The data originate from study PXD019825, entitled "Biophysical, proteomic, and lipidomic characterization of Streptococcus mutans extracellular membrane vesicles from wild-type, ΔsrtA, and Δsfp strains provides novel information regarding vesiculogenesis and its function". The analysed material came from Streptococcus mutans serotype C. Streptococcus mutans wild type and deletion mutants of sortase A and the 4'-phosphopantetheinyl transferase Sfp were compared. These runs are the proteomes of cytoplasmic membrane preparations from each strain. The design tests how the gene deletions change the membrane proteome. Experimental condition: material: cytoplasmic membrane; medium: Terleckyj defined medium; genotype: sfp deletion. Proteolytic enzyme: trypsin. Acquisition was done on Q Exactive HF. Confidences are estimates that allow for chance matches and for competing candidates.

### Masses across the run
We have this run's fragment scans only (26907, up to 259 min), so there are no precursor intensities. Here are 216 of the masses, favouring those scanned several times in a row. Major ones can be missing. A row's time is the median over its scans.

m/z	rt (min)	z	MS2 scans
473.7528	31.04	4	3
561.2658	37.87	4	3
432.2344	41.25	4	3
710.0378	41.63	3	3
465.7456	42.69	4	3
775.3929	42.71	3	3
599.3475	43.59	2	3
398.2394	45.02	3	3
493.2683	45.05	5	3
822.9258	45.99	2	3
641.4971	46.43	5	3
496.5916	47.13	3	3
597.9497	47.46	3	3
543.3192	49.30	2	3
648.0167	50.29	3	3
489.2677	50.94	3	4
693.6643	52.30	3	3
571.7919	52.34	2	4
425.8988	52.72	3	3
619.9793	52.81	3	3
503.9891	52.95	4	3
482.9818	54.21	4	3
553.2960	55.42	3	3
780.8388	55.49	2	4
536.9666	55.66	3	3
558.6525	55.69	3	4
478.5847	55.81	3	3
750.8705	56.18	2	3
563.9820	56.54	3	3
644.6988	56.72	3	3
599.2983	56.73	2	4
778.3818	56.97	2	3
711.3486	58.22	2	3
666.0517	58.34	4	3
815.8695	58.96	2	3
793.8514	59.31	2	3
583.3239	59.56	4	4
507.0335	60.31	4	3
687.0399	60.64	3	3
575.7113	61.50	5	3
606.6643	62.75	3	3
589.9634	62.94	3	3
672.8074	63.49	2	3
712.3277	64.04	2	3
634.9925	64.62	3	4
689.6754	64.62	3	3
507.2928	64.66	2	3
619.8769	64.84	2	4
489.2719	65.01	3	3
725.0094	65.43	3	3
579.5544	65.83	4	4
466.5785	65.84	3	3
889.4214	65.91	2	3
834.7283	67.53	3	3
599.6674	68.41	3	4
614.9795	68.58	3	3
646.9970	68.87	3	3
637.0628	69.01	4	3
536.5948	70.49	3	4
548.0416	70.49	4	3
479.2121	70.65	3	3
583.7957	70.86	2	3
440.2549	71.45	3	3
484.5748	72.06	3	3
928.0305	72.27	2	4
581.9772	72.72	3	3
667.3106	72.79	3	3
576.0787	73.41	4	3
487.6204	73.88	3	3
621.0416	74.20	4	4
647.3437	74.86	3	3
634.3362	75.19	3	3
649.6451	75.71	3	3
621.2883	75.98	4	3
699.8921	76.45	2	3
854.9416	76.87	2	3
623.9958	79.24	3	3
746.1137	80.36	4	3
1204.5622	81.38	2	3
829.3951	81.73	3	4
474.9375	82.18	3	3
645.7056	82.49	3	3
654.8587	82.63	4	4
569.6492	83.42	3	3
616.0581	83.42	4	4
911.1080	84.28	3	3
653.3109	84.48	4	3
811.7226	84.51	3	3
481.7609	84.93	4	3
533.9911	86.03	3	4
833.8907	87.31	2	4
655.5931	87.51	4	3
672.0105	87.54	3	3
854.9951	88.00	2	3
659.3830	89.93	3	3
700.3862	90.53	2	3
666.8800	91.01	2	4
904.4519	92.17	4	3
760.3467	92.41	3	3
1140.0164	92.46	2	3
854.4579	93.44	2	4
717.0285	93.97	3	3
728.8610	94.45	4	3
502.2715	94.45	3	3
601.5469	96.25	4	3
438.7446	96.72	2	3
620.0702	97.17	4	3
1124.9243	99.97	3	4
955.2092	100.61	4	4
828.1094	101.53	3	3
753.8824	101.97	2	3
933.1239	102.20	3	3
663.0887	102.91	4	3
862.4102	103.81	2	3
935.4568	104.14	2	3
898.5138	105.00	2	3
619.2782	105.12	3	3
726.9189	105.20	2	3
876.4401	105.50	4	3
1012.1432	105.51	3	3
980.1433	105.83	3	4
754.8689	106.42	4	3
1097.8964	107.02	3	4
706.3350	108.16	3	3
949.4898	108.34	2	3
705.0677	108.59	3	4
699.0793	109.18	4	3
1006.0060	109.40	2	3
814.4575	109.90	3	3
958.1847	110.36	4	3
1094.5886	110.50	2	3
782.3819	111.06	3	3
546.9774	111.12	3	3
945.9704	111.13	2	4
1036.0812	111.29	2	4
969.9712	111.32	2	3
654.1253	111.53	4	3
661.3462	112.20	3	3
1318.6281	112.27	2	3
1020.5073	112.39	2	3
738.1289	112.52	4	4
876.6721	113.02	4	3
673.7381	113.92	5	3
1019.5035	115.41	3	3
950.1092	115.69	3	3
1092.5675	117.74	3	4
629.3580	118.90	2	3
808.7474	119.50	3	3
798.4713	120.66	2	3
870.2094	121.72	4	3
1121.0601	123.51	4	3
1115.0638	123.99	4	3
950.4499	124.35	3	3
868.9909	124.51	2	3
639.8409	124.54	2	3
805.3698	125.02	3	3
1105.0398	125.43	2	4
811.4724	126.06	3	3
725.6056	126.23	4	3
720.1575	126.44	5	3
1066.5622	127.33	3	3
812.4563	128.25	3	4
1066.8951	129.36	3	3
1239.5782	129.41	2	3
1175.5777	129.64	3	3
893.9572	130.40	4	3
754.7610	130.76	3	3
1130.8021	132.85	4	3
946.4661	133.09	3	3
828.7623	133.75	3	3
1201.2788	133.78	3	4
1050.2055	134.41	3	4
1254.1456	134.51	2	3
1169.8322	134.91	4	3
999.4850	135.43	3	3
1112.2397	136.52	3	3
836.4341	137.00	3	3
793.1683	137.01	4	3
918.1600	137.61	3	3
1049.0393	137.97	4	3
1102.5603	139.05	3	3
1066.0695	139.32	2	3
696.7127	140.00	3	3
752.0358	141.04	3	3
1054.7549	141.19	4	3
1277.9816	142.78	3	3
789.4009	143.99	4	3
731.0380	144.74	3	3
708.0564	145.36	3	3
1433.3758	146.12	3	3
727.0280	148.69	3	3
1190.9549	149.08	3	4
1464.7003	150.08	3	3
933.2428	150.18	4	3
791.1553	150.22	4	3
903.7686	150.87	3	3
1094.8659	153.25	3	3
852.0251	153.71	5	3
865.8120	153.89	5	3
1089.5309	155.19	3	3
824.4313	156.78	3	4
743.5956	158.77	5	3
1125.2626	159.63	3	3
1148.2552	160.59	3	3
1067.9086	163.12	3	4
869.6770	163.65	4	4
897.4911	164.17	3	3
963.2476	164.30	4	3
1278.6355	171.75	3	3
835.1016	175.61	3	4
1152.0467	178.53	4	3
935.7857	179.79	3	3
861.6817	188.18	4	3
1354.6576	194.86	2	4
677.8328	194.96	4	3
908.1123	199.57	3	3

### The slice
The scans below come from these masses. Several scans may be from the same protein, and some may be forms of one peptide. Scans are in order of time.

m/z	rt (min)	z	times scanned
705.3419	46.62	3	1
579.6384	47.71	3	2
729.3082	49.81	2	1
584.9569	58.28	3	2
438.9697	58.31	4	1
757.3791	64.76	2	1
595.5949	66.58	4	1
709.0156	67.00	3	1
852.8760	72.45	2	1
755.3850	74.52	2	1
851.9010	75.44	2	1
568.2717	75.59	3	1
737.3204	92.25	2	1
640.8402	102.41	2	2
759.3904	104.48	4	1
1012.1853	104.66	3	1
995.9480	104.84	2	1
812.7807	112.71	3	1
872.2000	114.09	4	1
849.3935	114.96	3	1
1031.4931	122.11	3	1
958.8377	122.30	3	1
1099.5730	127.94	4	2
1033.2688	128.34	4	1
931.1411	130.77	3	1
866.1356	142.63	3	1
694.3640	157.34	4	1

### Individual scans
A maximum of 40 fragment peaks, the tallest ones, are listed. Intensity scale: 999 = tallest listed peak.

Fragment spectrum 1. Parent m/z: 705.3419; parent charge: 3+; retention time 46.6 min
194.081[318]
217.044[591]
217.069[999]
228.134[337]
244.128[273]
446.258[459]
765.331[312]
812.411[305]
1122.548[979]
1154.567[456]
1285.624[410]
Likeliest peptide: VQGSDVDKYYFTQHGLEK (confidence 90%)
Source protein: UDP-N-acetylmuramate--L-alanine ligase (murC, Q8DSP4)
Fragment matches: 446.26 = y(4), 812.41 = y(7), 1122.55 = y(9), 1285.62 = y(10), 228.13 = b(2), 244.13 = int. DK

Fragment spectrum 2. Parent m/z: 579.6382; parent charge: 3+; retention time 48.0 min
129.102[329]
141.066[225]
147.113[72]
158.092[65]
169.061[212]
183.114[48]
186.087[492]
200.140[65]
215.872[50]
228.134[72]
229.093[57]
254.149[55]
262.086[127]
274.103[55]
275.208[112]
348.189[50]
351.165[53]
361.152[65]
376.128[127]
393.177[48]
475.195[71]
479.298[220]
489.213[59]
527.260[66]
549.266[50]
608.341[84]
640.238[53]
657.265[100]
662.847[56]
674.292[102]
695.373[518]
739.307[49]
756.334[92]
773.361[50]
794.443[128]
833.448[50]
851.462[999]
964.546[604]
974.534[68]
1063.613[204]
Likeliest peptide: ANLNNM(ox)VIGVSEGFKK (confidence 99%)
Source protein: Large ribosomal subunit protein uL6 (rplF, Q8DS28)
Fragment matches: 147.11 = y(1), 275.21 = y(2), 479.30 = y(4), 608.34 = y(5), 695.37 = y(6), 348.19 = y(6)(2+), 794.44 = y(7), 851.46 = y(8), 964.55 = y(9), 1063.61 = y(10), 662.85 = y(12)(2+), 186.09 = b(2), 527.26 = b(5), 674.29 = b(6), 773.36 = b(7), 129.10 = y(1)-H2O, 169.06 = b(2)-NH3, 657.27 = b(6)-NH3, 756.33 = b(7)-NH3, 158.09 = a(2), 200.14 = int. NL-CO, 228.13 = int. NL, 229.09 = int. NN, 262.09 = int. NM(ox), 274.10 = int. SEG, 361.15 = int. NM(ox)V, 376.13 = int. NNM(ox), 475.20 = int. NNM(ox)V, 489.21 = int. LNNM(ox)

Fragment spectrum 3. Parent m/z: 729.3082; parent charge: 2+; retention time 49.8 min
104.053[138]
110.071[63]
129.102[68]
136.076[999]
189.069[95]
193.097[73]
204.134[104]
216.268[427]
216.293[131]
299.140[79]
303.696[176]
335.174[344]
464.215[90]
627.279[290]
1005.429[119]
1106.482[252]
Likeliest peptide: MGYTNTYYEMGK (confidence 99%)
Source protein: Uncharacterized RNA methyltransferase SMU_1779c (SMU_1779c, Q8DSK3)
Fragment matches: 204.13 = y(2), 335.17 = y(3), 464.22 = y(4), 627.28 = y(5), 1005.43 = y(8), 1106.48 = y(9), 189.07 = b(2), 129.10 = y(1)-H2O, 104.05 = M immonium, 136.08 = Y immonium

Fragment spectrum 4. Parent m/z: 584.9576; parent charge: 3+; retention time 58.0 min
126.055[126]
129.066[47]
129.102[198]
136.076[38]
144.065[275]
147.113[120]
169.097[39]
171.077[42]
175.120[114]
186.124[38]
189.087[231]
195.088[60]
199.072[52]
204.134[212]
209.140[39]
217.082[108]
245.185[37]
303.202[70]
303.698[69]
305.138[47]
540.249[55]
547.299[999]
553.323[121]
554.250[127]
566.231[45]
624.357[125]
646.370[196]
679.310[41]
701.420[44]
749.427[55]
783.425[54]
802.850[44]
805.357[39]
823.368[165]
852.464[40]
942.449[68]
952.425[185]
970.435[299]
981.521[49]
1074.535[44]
Likeliest peptide: HGQNELGSFHVPAFGR (confidence 99%)
Source protein: UDP-N-acetylmuramate--L-alanine ligase (murC, Q8DSP4)
Fragment matches: 175.12 = y(1), 547.30 = y(5), 646.37 = y(6), 783.43 = y(7), 1074.54 = y(10), 195.09 = b(2), 566.23 = b(5), 679.31 = b(6), 823.37 = b(8), 970.44 = b(9), 554.25 = b(10)(2+), 305.14 = b(3)-H2O, 805.36 = b(8)-H2O, 952.43 = b(9)-H2O, 169.10 = int. PA

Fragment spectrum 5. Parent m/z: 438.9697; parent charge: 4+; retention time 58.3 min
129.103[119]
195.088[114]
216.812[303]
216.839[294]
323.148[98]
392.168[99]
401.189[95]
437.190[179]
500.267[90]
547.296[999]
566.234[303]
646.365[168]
Same neutral mass as scan 4, in a different charge state and at about the same time. Recurring here: that scan's b(2), b(5), y(5) and y(6).
Likeliest peptide: HGQNELGSFHVPAFGR (confidence 90%)
Source protein: UDP-N-acetylmuramate--L-alanine ligase (murC, Q8DSP4)
Fragment matches: 547.30 = y(5), 646.37 = y(6), 195.09 = b(2), 323.15 = b(3), 437.19 = b(4), 566.23 = b(5), 500.27 = y(9)-H2O(2+)

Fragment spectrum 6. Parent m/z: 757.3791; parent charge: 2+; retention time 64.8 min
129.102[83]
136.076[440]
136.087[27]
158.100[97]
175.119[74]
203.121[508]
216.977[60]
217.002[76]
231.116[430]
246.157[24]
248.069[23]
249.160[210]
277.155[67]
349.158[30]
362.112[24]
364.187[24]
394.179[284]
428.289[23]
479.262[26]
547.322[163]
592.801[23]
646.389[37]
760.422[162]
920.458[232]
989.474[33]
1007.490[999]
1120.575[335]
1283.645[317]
Likeliest peptide: MVYISC(cam)NVSTLAR (confidence 99%)
Source protein: a variant or close relative of Uncharacterized RNA methyltransferase SMU_1779c (SMU_1779c, Q8DSK3)
Fragment matches: 175.12 = y(1), 246.16 = y(2), 547.32 = y(5), 646.39 = y(6), 760.42 = y(7), 920.46 = y(8), 1007.49 = y(9), 1120.58 = y(10), 1283.65 = y(11), 231.12 = b(2), 394.18 = b(3), 989.47 = y(9)-H2O, 203.12 = a(2), 248.07 = int. SC(cam), 249.16 = int. YI-CO, 277.16 = int. YI, 362.11 = int. SC(cam)N, 364.19 = int. YIS, 136.08 = Y immonium

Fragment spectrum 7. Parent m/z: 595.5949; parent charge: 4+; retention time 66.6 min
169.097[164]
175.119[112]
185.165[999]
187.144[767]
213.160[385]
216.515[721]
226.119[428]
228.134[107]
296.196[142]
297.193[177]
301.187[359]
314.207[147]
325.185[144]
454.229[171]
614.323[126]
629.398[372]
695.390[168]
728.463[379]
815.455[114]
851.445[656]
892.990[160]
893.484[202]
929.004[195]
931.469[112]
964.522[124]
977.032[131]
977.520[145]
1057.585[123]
Likeliest peptide: VITLPAGVEVTNKDN(deam)VVTVKGPK (confidence 70%) or VITLPAGVEVTN(deam)KDNVVTVKGPK (confidence 10%)
Source protein: Large ribosomal subunit protein uL6 (rplF, Q8DS28)
Fragment matches, assuming the first: 301.19 = y(3), 629.40 = y(6), 728.46 = y(7), 1057.59 = y(10), 892.99 = y(17)(2+), 977.03 = y(19)(2+), 213.16 = b(2), 314.21 = b(3), 296.20 = b(3)-H2O, 185.17 = a(2), 169.10 = int. PA, 226.12 = int. PAG, 228.13 = int. AGV, 325.19 = int. PAGV, 454.23 = int. PAGVE, 893.48 = y(17)(2+) isotope

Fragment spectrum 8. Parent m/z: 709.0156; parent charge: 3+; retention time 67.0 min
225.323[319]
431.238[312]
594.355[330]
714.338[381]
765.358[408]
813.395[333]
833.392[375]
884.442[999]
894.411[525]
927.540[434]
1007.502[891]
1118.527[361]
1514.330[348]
Likeliest peptide: KDNNIEVAYALENGYHFK (confidence 90%)
Source protein: UDP-N-acetylmuramate--L-alanine ligase (murC, Q8DSP4)
Fragment matches: 431.24 = y(3), 765.36 = y(6), 894.41 = y(7), 1007.50 = y(8), 714.34 = b(6), 813.40 = b(7), 884.44 = b(8), 1118.53 = b(10)

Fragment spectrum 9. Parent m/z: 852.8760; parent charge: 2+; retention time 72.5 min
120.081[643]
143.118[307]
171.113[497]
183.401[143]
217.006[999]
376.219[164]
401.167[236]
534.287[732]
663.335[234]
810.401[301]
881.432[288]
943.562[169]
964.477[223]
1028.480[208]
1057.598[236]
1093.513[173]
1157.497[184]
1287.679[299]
Likeliest peptide: AVDDFEM(ox)AFEGTGATK (confidence 99%)
Source protein: Flavodoxin (IGS65_001860, A0AAX1K3W4)
Fragment matches: 376.22 = y(4), 534.29 = y(6), 663.34 = y(7), 810.40 = y(8), 881.43 = y(9), 1028.48 = y(10), 1157.50 = y(11), 171.11 = b(2), 401.17 = b(4), 964.48 = y(10)-CH4SO, 1093.51 = y(11)-CH4SO, 143.12 = a(2), 120.08 = F immonium

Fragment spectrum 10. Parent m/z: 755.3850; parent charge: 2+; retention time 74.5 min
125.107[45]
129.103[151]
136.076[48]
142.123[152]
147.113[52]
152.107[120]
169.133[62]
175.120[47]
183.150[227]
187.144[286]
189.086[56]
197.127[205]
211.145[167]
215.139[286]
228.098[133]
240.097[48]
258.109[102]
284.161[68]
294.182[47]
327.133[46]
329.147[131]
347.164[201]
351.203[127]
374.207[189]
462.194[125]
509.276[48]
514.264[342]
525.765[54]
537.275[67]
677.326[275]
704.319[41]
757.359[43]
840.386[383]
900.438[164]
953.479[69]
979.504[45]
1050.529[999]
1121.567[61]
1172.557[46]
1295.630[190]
Likeliest peptide: LTSSAPIYYYGFK (confidence 99%)
Source protein: UDP-N-acetylmuramate--L-alanine ligase (murC, Q8DSP4)
Fragment matches: 147.11 = y(1), 294.18 = y(2), 351.20 = y(3), 514.26 = y(4), 677.33 = y(5), 840.39 = y(6), 953.48 = y(7), 1050.53 = y(8), 525.77 = y(8)(2+), 1121.57 = y(9), 1295.63 = y(11), 215.14 = b(2), 129.10 = y(1)-H2O, 197.13 = b(2)-H2O, 284.16 = b(3)-H2O, 187.14 = a(2), 183.15 = int. PI-CO, 189.09 = int. TS, 211.15 = int. PI, 327.13 = int. YY, 374.21 = int. PIY, 537.28 = int. PIYY, 757.36 = int. PIYYYG, 136.08 = Y immonium

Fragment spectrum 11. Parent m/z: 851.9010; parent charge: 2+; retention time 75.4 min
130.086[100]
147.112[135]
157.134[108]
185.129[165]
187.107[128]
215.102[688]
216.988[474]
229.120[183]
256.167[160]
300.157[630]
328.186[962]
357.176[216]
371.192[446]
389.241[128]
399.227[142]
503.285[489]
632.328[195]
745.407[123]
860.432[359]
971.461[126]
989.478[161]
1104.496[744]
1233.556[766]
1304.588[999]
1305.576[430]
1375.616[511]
Likeliest peptide: VDLAAEDEDIENLEK (confidence 99%)
Source protein: Flavodoxin (IGS65_001860, A0AAX1K3W4)
Fragment matches: 147.11 = y(1), 389.24 = y(3), 503.29 = y(4), 632.33 = y(5), 745.41 = y(6), 860.43 = y(7), 989.48 = y(8), 1104.50 = y(9), 1233.56 = y(10), 1304.59 = y(11), 1375.62 = y(12), 215.10 = b(2), 328.19 = b(3), 399.23 = b(4), 130.09 = y(1)-NH3, 971.46 = y(8)-H2O, 187.11 = a(2), 157.13 = int. LA-CO, 185.13 = int. LA, 229.12 = int. DL, 256.17 = int. LAA, 300.16 = int. DLA, 357.18 = int. IEN, 371.19 = int. DLAA

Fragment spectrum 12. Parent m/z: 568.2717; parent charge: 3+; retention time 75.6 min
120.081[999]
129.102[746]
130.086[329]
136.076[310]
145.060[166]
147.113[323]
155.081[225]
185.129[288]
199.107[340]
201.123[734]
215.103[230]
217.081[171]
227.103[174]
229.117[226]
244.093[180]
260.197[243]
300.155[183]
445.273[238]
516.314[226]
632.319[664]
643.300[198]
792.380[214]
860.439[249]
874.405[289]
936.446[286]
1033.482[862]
The same neutral mass as scan 11, at another charge and at about the same time. Shared peaks include that scan's b(2), y(1), y(5) and y(7).
Likeliest peptide: VDLAAEDEDIENLEK (confidence 90%)
Source protein: Flavodoxin (IGS65_001860, A0AAX1K3W4)
Fragment matches: 147.11 = y(1), 632.32 = y(5), 860.44 = y(7), 215.10 = b(2), 129.10 = y(1)-H2O, 130.09 = y(1)-NH3

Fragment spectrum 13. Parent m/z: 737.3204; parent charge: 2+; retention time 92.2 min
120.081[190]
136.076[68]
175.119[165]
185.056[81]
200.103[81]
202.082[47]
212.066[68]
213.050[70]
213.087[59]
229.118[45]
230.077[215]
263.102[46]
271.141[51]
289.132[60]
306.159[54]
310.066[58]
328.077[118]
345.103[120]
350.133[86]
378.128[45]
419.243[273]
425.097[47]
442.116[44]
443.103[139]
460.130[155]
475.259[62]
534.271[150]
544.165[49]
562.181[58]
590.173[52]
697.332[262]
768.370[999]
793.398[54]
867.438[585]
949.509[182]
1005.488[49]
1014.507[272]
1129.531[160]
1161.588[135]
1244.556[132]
Likeliest peptide: DNDDFVAYDIMR (confidence 99%)
Source protein: UDP-N-acetylmuramate--L-alanine ligase (murC, Q8DSP4)
Fragment matches: 175.12 = y(1), 306.16 = y(2), 419.24 = y(3), 534.27 = y(4), 697.33 = y(5), 768.37 = y(6), 867.44 = y(7), 1014.51 = y(8), 1129.53 = y(9), 1244.56 = y(10), 230.08 = b(2), 345.10 = b(3), 460.13 = b(4), 289.13 = y(2)-NH3, 212.07 = b(2)-H2O, 213.05 = b(2)-NH3, 328.08 = b(3)-NH3, 442.12 = b(4)-H2O, 443.10 = b(4)-NH3, 590.17 = b(5)-NH3, 202.08 = a(2), 229.12 = int. DI, 263.10 = int. DF, 350.13 = int. AYD, 378.13 = int. DDF, 120.08 = F immonium, 136.08 = Y immonium

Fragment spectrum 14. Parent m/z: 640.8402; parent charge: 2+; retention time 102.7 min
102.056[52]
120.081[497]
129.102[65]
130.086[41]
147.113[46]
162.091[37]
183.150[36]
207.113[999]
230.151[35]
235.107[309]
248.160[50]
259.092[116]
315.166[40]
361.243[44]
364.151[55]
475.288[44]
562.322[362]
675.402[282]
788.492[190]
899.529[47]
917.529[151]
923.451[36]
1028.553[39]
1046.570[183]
Likeliest peptide: SFEELLSNLTK (confidence 99%)
Source protein: UDP-N-acetylmuramate--L-alanine ligase (murC, Q8DSP4)
Fragment matches: 147.11 = y(1), 248.16 = y(2), 361.24 = y(3), 475.29 = y(4), 562.32 = y(5), 675.40 = y(6), 788.49 = y(7), 917.53 = y(8), 1046.57 = y(9), 235.11 = b(2), 364.15 = b(3), 129.10 = y(1)-H2O, 130.09 = y(1)-NH3, 230.15 = y(2)-H2O, 899.53 = y(8)-H2O, 1028.55 = y(9)-H2O, 207.11 = a(2), 259.09 = int. EE, 315.17 = int. LSN, 102.06 = E immonium, 120.08 = F immonium

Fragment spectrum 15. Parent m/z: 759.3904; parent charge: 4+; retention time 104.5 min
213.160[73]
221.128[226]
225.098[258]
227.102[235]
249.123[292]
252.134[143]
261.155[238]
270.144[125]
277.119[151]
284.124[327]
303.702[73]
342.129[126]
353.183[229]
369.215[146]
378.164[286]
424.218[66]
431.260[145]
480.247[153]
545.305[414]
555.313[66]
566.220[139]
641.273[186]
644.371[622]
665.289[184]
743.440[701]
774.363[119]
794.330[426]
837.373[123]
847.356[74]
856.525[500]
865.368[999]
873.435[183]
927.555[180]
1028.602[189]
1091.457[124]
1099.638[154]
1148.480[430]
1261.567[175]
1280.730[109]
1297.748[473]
Likeliest peptide: SHPDEVEAPEGITFEVPTATAIVVNGINK (confidence 99%)
Source protein: Large ribosomal subunit protein uL6 (rplF, Q8DS28)
Fragment matches: 261.16 = y(2), 431.26 = y(4), 545.31 = y(5), 644.37 = y(6), 743.44 = y(7), 856.53 = y(8), 927.56 = y(9), 1028.60 = y(10), 1099.64 = y(11), 1297.75 = y(13), 225.10 = b(2), 566.22 = b(5), 665.29 = b(6), 794.33 = b(7), 865.37 = b(8), 1091.46 = b(10), 1148.48 = b(11), 1261.57 = b(12), 1280.73 = y(13)-NH3, 847.36 = b(8)-H2O, 837.37 = a(8), 213.16 = int. IV, 221.13 = int. TF-CO, 227.10 = int. PE, 249.12 = int. TF, 252.13 = int. PTA-H2O, 270.14 = int. PTA, 277.12 = int. FE, 284.12 = int. PEG, 342.13 = int. PDE, 369.22 = int. VPTA, 378.16 = int. TFE, 555.31 = int. PTATAI, 641.27 = int. PDEVEA

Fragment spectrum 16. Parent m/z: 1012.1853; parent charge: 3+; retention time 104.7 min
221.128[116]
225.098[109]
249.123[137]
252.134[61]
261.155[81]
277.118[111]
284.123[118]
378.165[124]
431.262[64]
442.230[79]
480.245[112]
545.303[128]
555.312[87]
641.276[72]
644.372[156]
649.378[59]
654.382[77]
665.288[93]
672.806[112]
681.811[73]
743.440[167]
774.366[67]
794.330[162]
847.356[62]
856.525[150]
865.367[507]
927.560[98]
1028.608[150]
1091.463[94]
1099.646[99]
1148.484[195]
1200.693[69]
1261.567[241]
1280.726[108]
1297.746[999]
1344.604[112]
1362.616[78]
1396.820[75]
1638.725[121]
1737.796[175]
The same neutral mass as scan 15, at another charge and at about the same time. Shared peaks include scan 15's y(5), y(6), y(7), y(8), y(9), y(10), y(11) and y(13).
Likeliest peptide: SHPDEVEAPEGITFEVPTATAIVVNGINK (confidence 99%)
Source protein: Large ribosomal subunit protein uL6 (rplF, Q8DS28)
Fragment matches: 261.16 = y(2), 431.26 = y(4), 545.30 = y(5), 644.37 = y(6), 743.44 = y(7), 856.53 = y(8), 927.56 = y(9), 1028.61 = y(10), 1099.65 = y(11), 1200.69 = y(12), 1297.75 = y(13), 649.38 = y(13)(2+), 1396.82 = y(14), 225.10 = b(2), 665.29 = b(6), 794.33 = b(7), 865.37 = b(8), 1091.46 = b(10), 1148.48 = b(11), 1261.57 = b(12), 1362.62 = b(13), 681.81 = b(13)(2+), 1638.73 = b(15), 1737.80 = b(16), 1280.73 = y(13)-NH3, 847.36 = b(8)-H2O, 1344.60 = b(13)-H2O, 672.81 = b(13)-H2O(2+), 221.13 = int. TF-CO, 249.12 = int. TF, 277.12 = int. FE, 284.12 = int. PEG, 378.17 = int. TFE, 442.23 = int. PTATA, 555.31 = int. PTATAI, 641.28 = int. PDEVEA

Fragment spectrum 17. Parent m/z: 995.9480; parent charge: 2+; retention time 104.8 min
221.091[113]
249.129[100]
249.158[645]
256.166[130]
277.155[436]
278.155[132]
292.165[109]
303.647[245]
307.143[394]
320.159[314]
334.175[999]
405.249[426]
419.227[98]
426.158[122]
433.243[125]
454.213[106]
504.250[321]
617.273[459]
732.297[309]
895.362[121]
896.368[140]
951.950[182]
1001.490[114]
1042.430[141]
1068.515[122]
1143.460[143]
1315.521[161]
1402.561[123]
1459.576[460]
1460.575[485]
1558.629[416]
Likeliest peptide: IYGVVGSGDTFYDYFC(cam)K (confidence 99%)
Source protein: Flavodoxin (IGS65_001860, A0AAX1K3W4)
Fragment matches: 307.14 = y(2), 454.21 = y(3), 617.27 = y(4), 732.30 = y(5), 895.36 = y(6), 1042.43 = y(7), 1315.52 = y(10), 1402.56 = y(11), 1459.58 = y(12), 1558.63 = y(13), 277.16 = b(2), 334.18 = b(3), 433.24 = b(4), 249.16 = a(2), 405.25 = a(4), 221.09 = int. YG, 256.17 = int. GVV, 320.16 = int. YGV, 419.23 = int. YGVV, 1460.58 = y(12) isotope

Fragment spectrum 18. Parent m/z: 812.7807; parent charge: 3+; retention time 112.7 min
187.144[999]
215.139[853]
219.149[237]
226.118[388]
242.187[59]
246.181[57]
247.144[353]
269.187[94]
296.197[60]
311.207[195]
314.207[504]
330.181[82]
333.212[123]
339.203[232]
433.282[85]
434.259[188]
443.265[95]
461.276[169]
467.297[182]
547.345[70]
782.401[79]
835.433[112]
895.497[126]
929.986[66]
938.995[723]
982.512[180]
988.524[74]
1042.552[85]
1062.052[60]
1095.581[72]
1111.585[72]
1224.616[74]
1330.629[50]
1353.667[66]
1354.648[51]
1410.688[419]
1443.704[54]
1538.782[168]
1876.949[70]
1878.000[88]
Likeliest peptide: TLVFVPGALKGEEIFC(cam)QITSVK (confidence 99%)
Source protein: Uncharacterized RNA methyltransferase SMU_1779c (SMU_1779c, Q8DSK3)
Fragment matches: 246.18 = y(2), 333.21 = y(3), 434.26 = y(4), 547.35 = y(5), 835.43 = y(7), 982.51 = y(8), 1095.58 = y(9), 1224.62 = y(10), 1353.67 = y(11), 1410.69 = y(12), 1538.78 = y(13), 1876.95 = y(17), 939.00 = y(17)(2+), 988.52 = y(18)(2+), 1062.05 = y(19)(2+), 1111.59 = y(20)(2+), 215.14 = b(2), 314.21 = b(3), 461.28 = b(4), 929.99 = y(17)-H2O(2+), 296.20 = b(3)-H2O, 443.27 = b(4)-H2O, 187.14 = a(2), 433.28 = a(4), 219.15 = int. VF-CO, 226.12 = int. PGA, 242.19 = int. LK, 247.14 = int. VF, 339.20 = int. PGAL, 467.30 = int. PGALK

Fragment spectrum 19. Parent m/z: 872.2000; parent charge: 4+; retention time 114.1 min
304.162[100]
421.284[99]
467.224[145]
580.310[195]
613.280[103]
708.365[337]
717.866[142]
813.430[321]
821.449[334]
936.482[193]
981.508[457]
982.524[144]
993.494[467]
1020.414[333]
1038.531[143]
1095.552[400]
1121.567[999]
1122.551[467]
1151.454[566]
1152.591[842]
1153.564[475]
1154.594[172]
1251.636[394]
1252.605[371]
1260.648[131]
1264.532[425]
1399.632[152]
Likeliest peptide: VITVDNVSPLLDHHNAVYVFMGAGDIQLYER (confidence 90%)
Source protein: UDP-N-acetylmuramate--L-alanine ligase (murC, Q8DSP4)
Fragment matches: 304.16 = y(2), 467.22 = y(3), 580.31 = y(4), 708.37 = y(5), 821.45 = y(6), 936.48 = y(7), 993.49 = y(8), 1121.57 = y(10), 1252.61 = y(11)
Likely co-fragmented peptide: TPLADDEYDMIVVGGGPAGYYAAIR, charge 3, m/z 872.09; its peaks: 613.28 = b(6), 813.43 = y(7), 1020.41 = b(9), 1038.53 = y(10), 1151.45 = b(10)

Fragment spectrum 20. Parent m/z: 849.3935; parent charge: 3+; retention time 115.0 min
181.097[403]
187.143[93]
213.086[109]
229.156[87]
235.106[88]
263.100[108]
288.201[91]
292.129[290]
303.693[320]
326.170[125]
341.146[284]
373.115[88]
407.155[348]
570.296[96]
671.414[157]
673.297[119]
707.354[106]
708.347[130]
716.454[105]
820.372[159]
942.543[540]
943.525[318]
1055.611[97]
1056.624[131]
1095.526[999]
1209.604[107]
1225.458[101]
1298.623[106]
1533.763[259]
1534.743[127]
Likeliest peptide: YQDFLADC(cam)PDLLPYQHFFEK (confidence 90%)
Source protein: Oligopeptidase (pepB, Q8DV61)
Fragment matches: 570.30 = y(4), 707.35 = y(5), 1095.53 = y(8), 1533.76 = y(12), 292.13 = b(2), 407.16 = b(3), 326.17 = int. PDL, 373.12 = int. DC(cam)P, 820.37 = int. PYQHFF

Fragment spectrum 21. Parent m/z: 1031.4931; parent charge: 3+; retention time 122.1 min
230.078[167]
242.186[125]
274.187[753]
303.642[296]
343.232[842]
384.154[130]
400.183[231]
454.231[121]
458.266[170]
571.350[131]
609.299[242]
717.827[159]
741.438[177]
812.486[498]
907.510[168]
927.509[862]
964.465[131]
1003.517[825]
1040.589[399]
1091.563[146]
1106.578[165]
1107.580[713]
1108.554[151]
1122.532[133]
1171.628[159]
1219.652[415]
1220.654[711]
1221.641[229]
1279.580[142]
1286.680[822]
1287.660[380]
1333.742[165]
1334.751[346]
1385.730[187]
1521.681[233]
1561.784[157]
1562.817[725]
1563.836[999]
Likeliest peptide: KLTSSAPIYYYGFKDNDDFVAYDIMR (confidence 60%)
Source protein: UDP-N-acetylmuramate--L-alanine ligase (murC, Q8DSP4), if the peptide is right
Fragment matches: 242.19 = b(2), 343.23 = b(3), 1287.66 = b(11), 1279.58 = y(21)-H2O(2+), 1106.58 = b(10)-H2O, 1107.58 = b(10)-NH3

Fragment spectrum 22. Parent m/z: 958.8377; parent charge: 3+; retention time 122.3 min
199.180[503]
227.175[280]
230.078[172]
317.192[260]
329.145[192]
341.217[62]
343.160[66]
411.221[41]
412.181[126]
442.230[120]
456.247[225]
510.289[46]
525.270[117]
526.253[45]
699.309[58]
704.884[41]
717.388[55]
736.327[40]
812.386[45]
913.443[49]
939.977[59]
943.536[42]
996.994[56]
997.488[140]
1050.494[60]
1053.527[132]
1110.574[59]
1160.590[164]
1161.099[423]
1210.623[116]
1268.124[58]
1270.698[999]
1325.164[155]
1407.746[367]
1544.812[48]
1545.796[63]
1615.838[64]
Likeliest peptide: LINDVTIIDDFAHHPTEIIATLDAAR (confidence 90%)
Source protein: UDP-N-acetylmuramate--L-alanine ligase (murC, Q8DSP4)
Fragment matches: 317.19 = y(3), 717.39 = y(7), 1270.70 = y(12), 1407.75 = y(13), 1544.81 = y(14), 1615.84 = y(15), 996.99 = y(18)(2+), 1053.53 = y(19)(2+), 1160.59 = y(21)(2+), 227.18 = b(2), 341.22 = b(3), 456.25 = b(4), 199.18 = a(2), 230.08 = int. ND, 329.15 = int. NDV, 343.16 = int. IND, 442.23 = int. INDV, 1161.10 = y(21)(2+) isotope

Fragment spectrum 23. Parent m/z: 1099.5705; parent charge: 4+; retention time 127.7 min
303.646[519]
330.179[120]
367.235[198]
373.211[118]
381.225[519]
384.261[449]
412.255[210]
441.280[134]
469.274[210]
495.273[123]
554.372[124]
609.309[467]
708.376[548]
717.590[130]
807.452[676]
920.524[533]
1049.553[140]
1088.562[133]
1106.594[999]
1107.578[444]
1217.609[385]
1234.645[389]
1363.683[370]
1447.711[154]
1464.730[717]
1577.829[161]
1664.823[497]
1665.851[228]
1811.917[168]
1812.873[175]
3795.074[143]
Likeliest peptide: none found

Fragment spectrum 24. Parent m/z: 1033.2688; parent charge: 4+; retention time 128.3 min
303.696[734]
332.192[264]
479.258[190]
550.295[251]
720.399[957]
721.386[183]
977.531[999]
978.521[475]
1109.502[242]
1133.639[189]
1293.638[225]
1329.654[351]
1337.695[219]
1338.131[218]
Likeliest peptide: QTQVLYHQALQALDVTAEDHLIDAYC(cam)GVGSIGLAFANK (confidence 60%)
Source protein: Uncharacterized RNA methyltransferase SMU_1779c (SMU_1779c, Q8DSK3), if the peptide is right
Fragment matches: 332.19 = y(3), 479.26 = y(4), 550.30 = y(5), 720.40 = y(7), 977.53 = y(10), 1133.64 = y(12), 1293.64 = y(13), 1337.70 = b(24)(2+)

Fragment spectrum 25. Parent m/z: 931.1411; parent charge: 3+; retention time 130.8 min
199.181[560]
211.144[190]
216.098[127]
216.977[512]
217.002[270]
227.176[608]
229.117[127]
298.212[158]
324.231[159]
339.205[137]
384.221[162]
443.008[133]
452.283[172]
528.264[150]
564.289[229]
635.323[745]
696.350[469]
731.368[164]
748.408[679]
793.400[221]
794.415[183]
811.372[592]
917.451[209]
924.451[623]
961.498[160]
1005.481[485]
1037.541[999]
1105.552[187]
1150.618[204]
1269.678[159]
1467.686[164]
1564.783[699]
Likeliest peptide: AGIPILPFAESNITNDM(ox)EIIAGNAFR picked at isotope +1 (confidence 55%) or AGIPILPFAESN(deam)ITNDM(ox)EIIAGNAFR (confidence 5%)
Source protein: UDP-N-acetylmuramate--L-alanine ligase (murC, Q8DSP4), if the peptide is right
Fragment matches, assuming the first: 564.29 = y(5), 635.32 = y(6), 748.41 = y(7), 1467.69 = y(13), 339.21 = b(4), 452.28 = b(5)

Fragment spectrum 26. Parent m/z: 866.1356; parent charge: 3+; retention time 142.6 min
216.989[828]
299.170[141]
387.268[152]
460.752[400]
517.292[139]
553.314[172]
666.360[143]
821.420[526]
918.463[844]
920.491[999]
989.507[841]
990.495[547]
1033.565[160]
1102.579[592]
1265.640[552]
Likeliest peptide: HNVLNATAVIANLYIAGVEMDLVR (confidence 90%)
Source protein: UDP-N-acetylmuramate--L-alanine ligase (murC, Q8DSP4)
Fragment matches: 387.27 = y(3), 918.46 = y(8), 989.51 = y(9), 1102.58 = y(10), 1265.64 = y(11), 821.42 = b(8), 920.49 = b(9), 460.75 = b(9)(2+), 1033.57 = b(10), 517.29 = b(10)(2+), 666.36 = b(13)(2+), 299.17 = int. LNA

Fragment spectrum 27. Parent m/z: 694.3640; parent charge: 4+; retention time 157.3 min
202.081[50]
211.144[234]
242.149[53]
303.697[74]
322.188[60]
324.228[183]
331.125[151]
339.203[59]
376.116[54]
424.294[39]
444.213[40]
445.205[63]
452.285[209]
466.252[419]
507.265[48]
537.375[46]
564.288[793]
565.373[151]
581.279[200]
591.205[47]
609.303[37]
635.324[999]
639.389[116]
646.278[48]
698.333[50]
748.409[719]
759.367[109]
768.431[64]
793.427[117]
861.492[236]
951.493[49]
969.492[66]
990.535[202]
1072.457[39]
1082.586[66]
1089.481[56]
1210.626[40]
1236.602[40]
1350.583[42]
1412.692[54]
Likeliest peptide: AGIPILPFAESNITNDMEIIAGNAFR (confidence 90%)
Source protein: UDP-N-acetylmuramate--L-alanine ligase (murC, Q8DSP4)
Fragment matches: 322.19 = y(2), 507.27 = y(4), 564.29 = y(5), 635.32 = y(6), 748.41 = y(7), 861.49 = y(8), 990.54 = y(9), 1236.60 = y(11), 242.15 = b(3), 339.20 = b(4), 452.29 = b(5), 565.37 = b(6), 424.29 = a(5), 537.38 = a(6), 202.08 = int. SN, 211.14 = int. IP, 324.23 = int. IPI, 331.13 = int. ESN, 376.12 = int. DME, 445.21 = int. PFAE, 639.39 = int. PILPFA, 646.28 = int. PFAESN

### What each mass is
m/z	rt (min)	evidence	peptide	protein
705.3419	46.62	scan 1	VQGSDVDKYYFTQHGLEK	murC
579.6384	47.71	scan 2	ANLNNM(ox)VIGVSEGFKK	rplF
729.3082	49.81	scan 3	MGYTNTYYEMGK	SMU_1779c
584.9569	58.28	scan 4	HGQNELGSFHVPAFGR	murC
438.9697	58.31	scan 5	HGQNELGSFHVPAFGR	murC
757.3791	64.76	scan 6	MVYISC(cam)NVSTLAR	a variant or close relative of SMU_1779c
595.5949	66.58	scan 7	VITLPAGVEVTNKDN(deam)VVTVKGPK (site uncertain)	rplF
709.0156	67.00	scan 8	KDNNIEVAYALENGYHFK	murC
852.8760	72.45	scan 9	AVDDFEM(ox)AFEGTGATK	Flavodoxin (A0AAX1K3W4)
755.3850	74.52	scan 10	LTSSAPIYYYGFK	murC
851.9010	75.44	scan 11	VDLAAEDEDIENLEK	Flavodoxin (A0AAX1K3W4)
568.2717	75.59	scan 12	VDLAAEDEDIENLEK	Flavodoxin (A0AAX1K3W4)
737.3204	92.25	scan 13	DNDDFVAYDIMR	murC
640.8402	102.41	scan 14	SFEELLSNLTK	murC
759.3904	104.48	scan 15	SHPDEVEAPEGITFEVPTATAIVVNGINK	rplF
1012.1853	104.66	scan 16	SHPDEVEAPEGITFEVPTATAIVVNGINK	rplF
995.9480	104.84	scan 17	IYGVVGSGDTFYDYFC(cam)K	Flavodoxin (A0AAX1K3W4)
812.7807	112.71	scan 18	TLVFVPGALKGEEIFC(cam)QITSVK	SMU_1779c
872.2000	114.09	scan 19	VITVDNVSPLLDHHNAVYVFMGAGDIQLYER	murC
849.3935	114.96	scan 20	YQDFLADC(cam)PDLLPYQHFFEK	pepB
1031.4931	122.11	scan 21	KLTSSAPIYYYGFKDNDDFVAYDIMR (uncertain)	murC, if the peptide is right
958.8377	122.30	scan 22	LINDVTIIDDFAHHPTEIIATLDAAR	murC
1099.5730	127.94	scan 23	no label	-
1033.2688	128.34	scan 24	QTQVLYHQALQALDVTAEDHLIDAYC(cam)GVGSIGLAFANK (uncertain)	SMU_1779c, if the peptide is right
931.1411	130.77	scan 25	AGIPILPFAESNITNDM(ox)EIIAGNAFR picked at isotope +1 (uncertain)	murC, if the peptide is right
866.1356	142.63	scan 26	HNVLNATAVIANLYIAGVEMDLVR	murC
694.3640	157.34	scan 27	AGIPILPFAESNITNDMEIIAGNAFR	murC

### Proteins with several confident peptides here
- Scans 1, 4, 5, 8, 10, 13, 14, 19, 22, 26 and 27: 10 peptides of UDP-N-acetylmuramate--L-alanine ligase (murC, Q8DSP4). These scans cover residues 38-99, 223-247, 258-297, 314-339 and 408-449 of its 452 residues. Scans 21 and 25 may belong here too.
- Scans 2, 7, 15 and 16: 3 peptides of Large ribosomal subunit protein uL6 (rplF, Q8DS28). These scans cover residues 8-30, 70-85 and 110-138 of its 178 residues.
- Scans 3, 6 and 18: 3 peptides of Uncharacterized RNA methyltransferase SMU_1779c (SMU_1779c, Q8DSK3) or of its close relatives. Scan 24 may belong here too.
- Scans 9, 11, 12 and 17: 3 peptides of Flavodoxin (IGS65_001860, A0AAX1K3W4). These scans cover residues 84-116 and 123-137 of its 147 residues.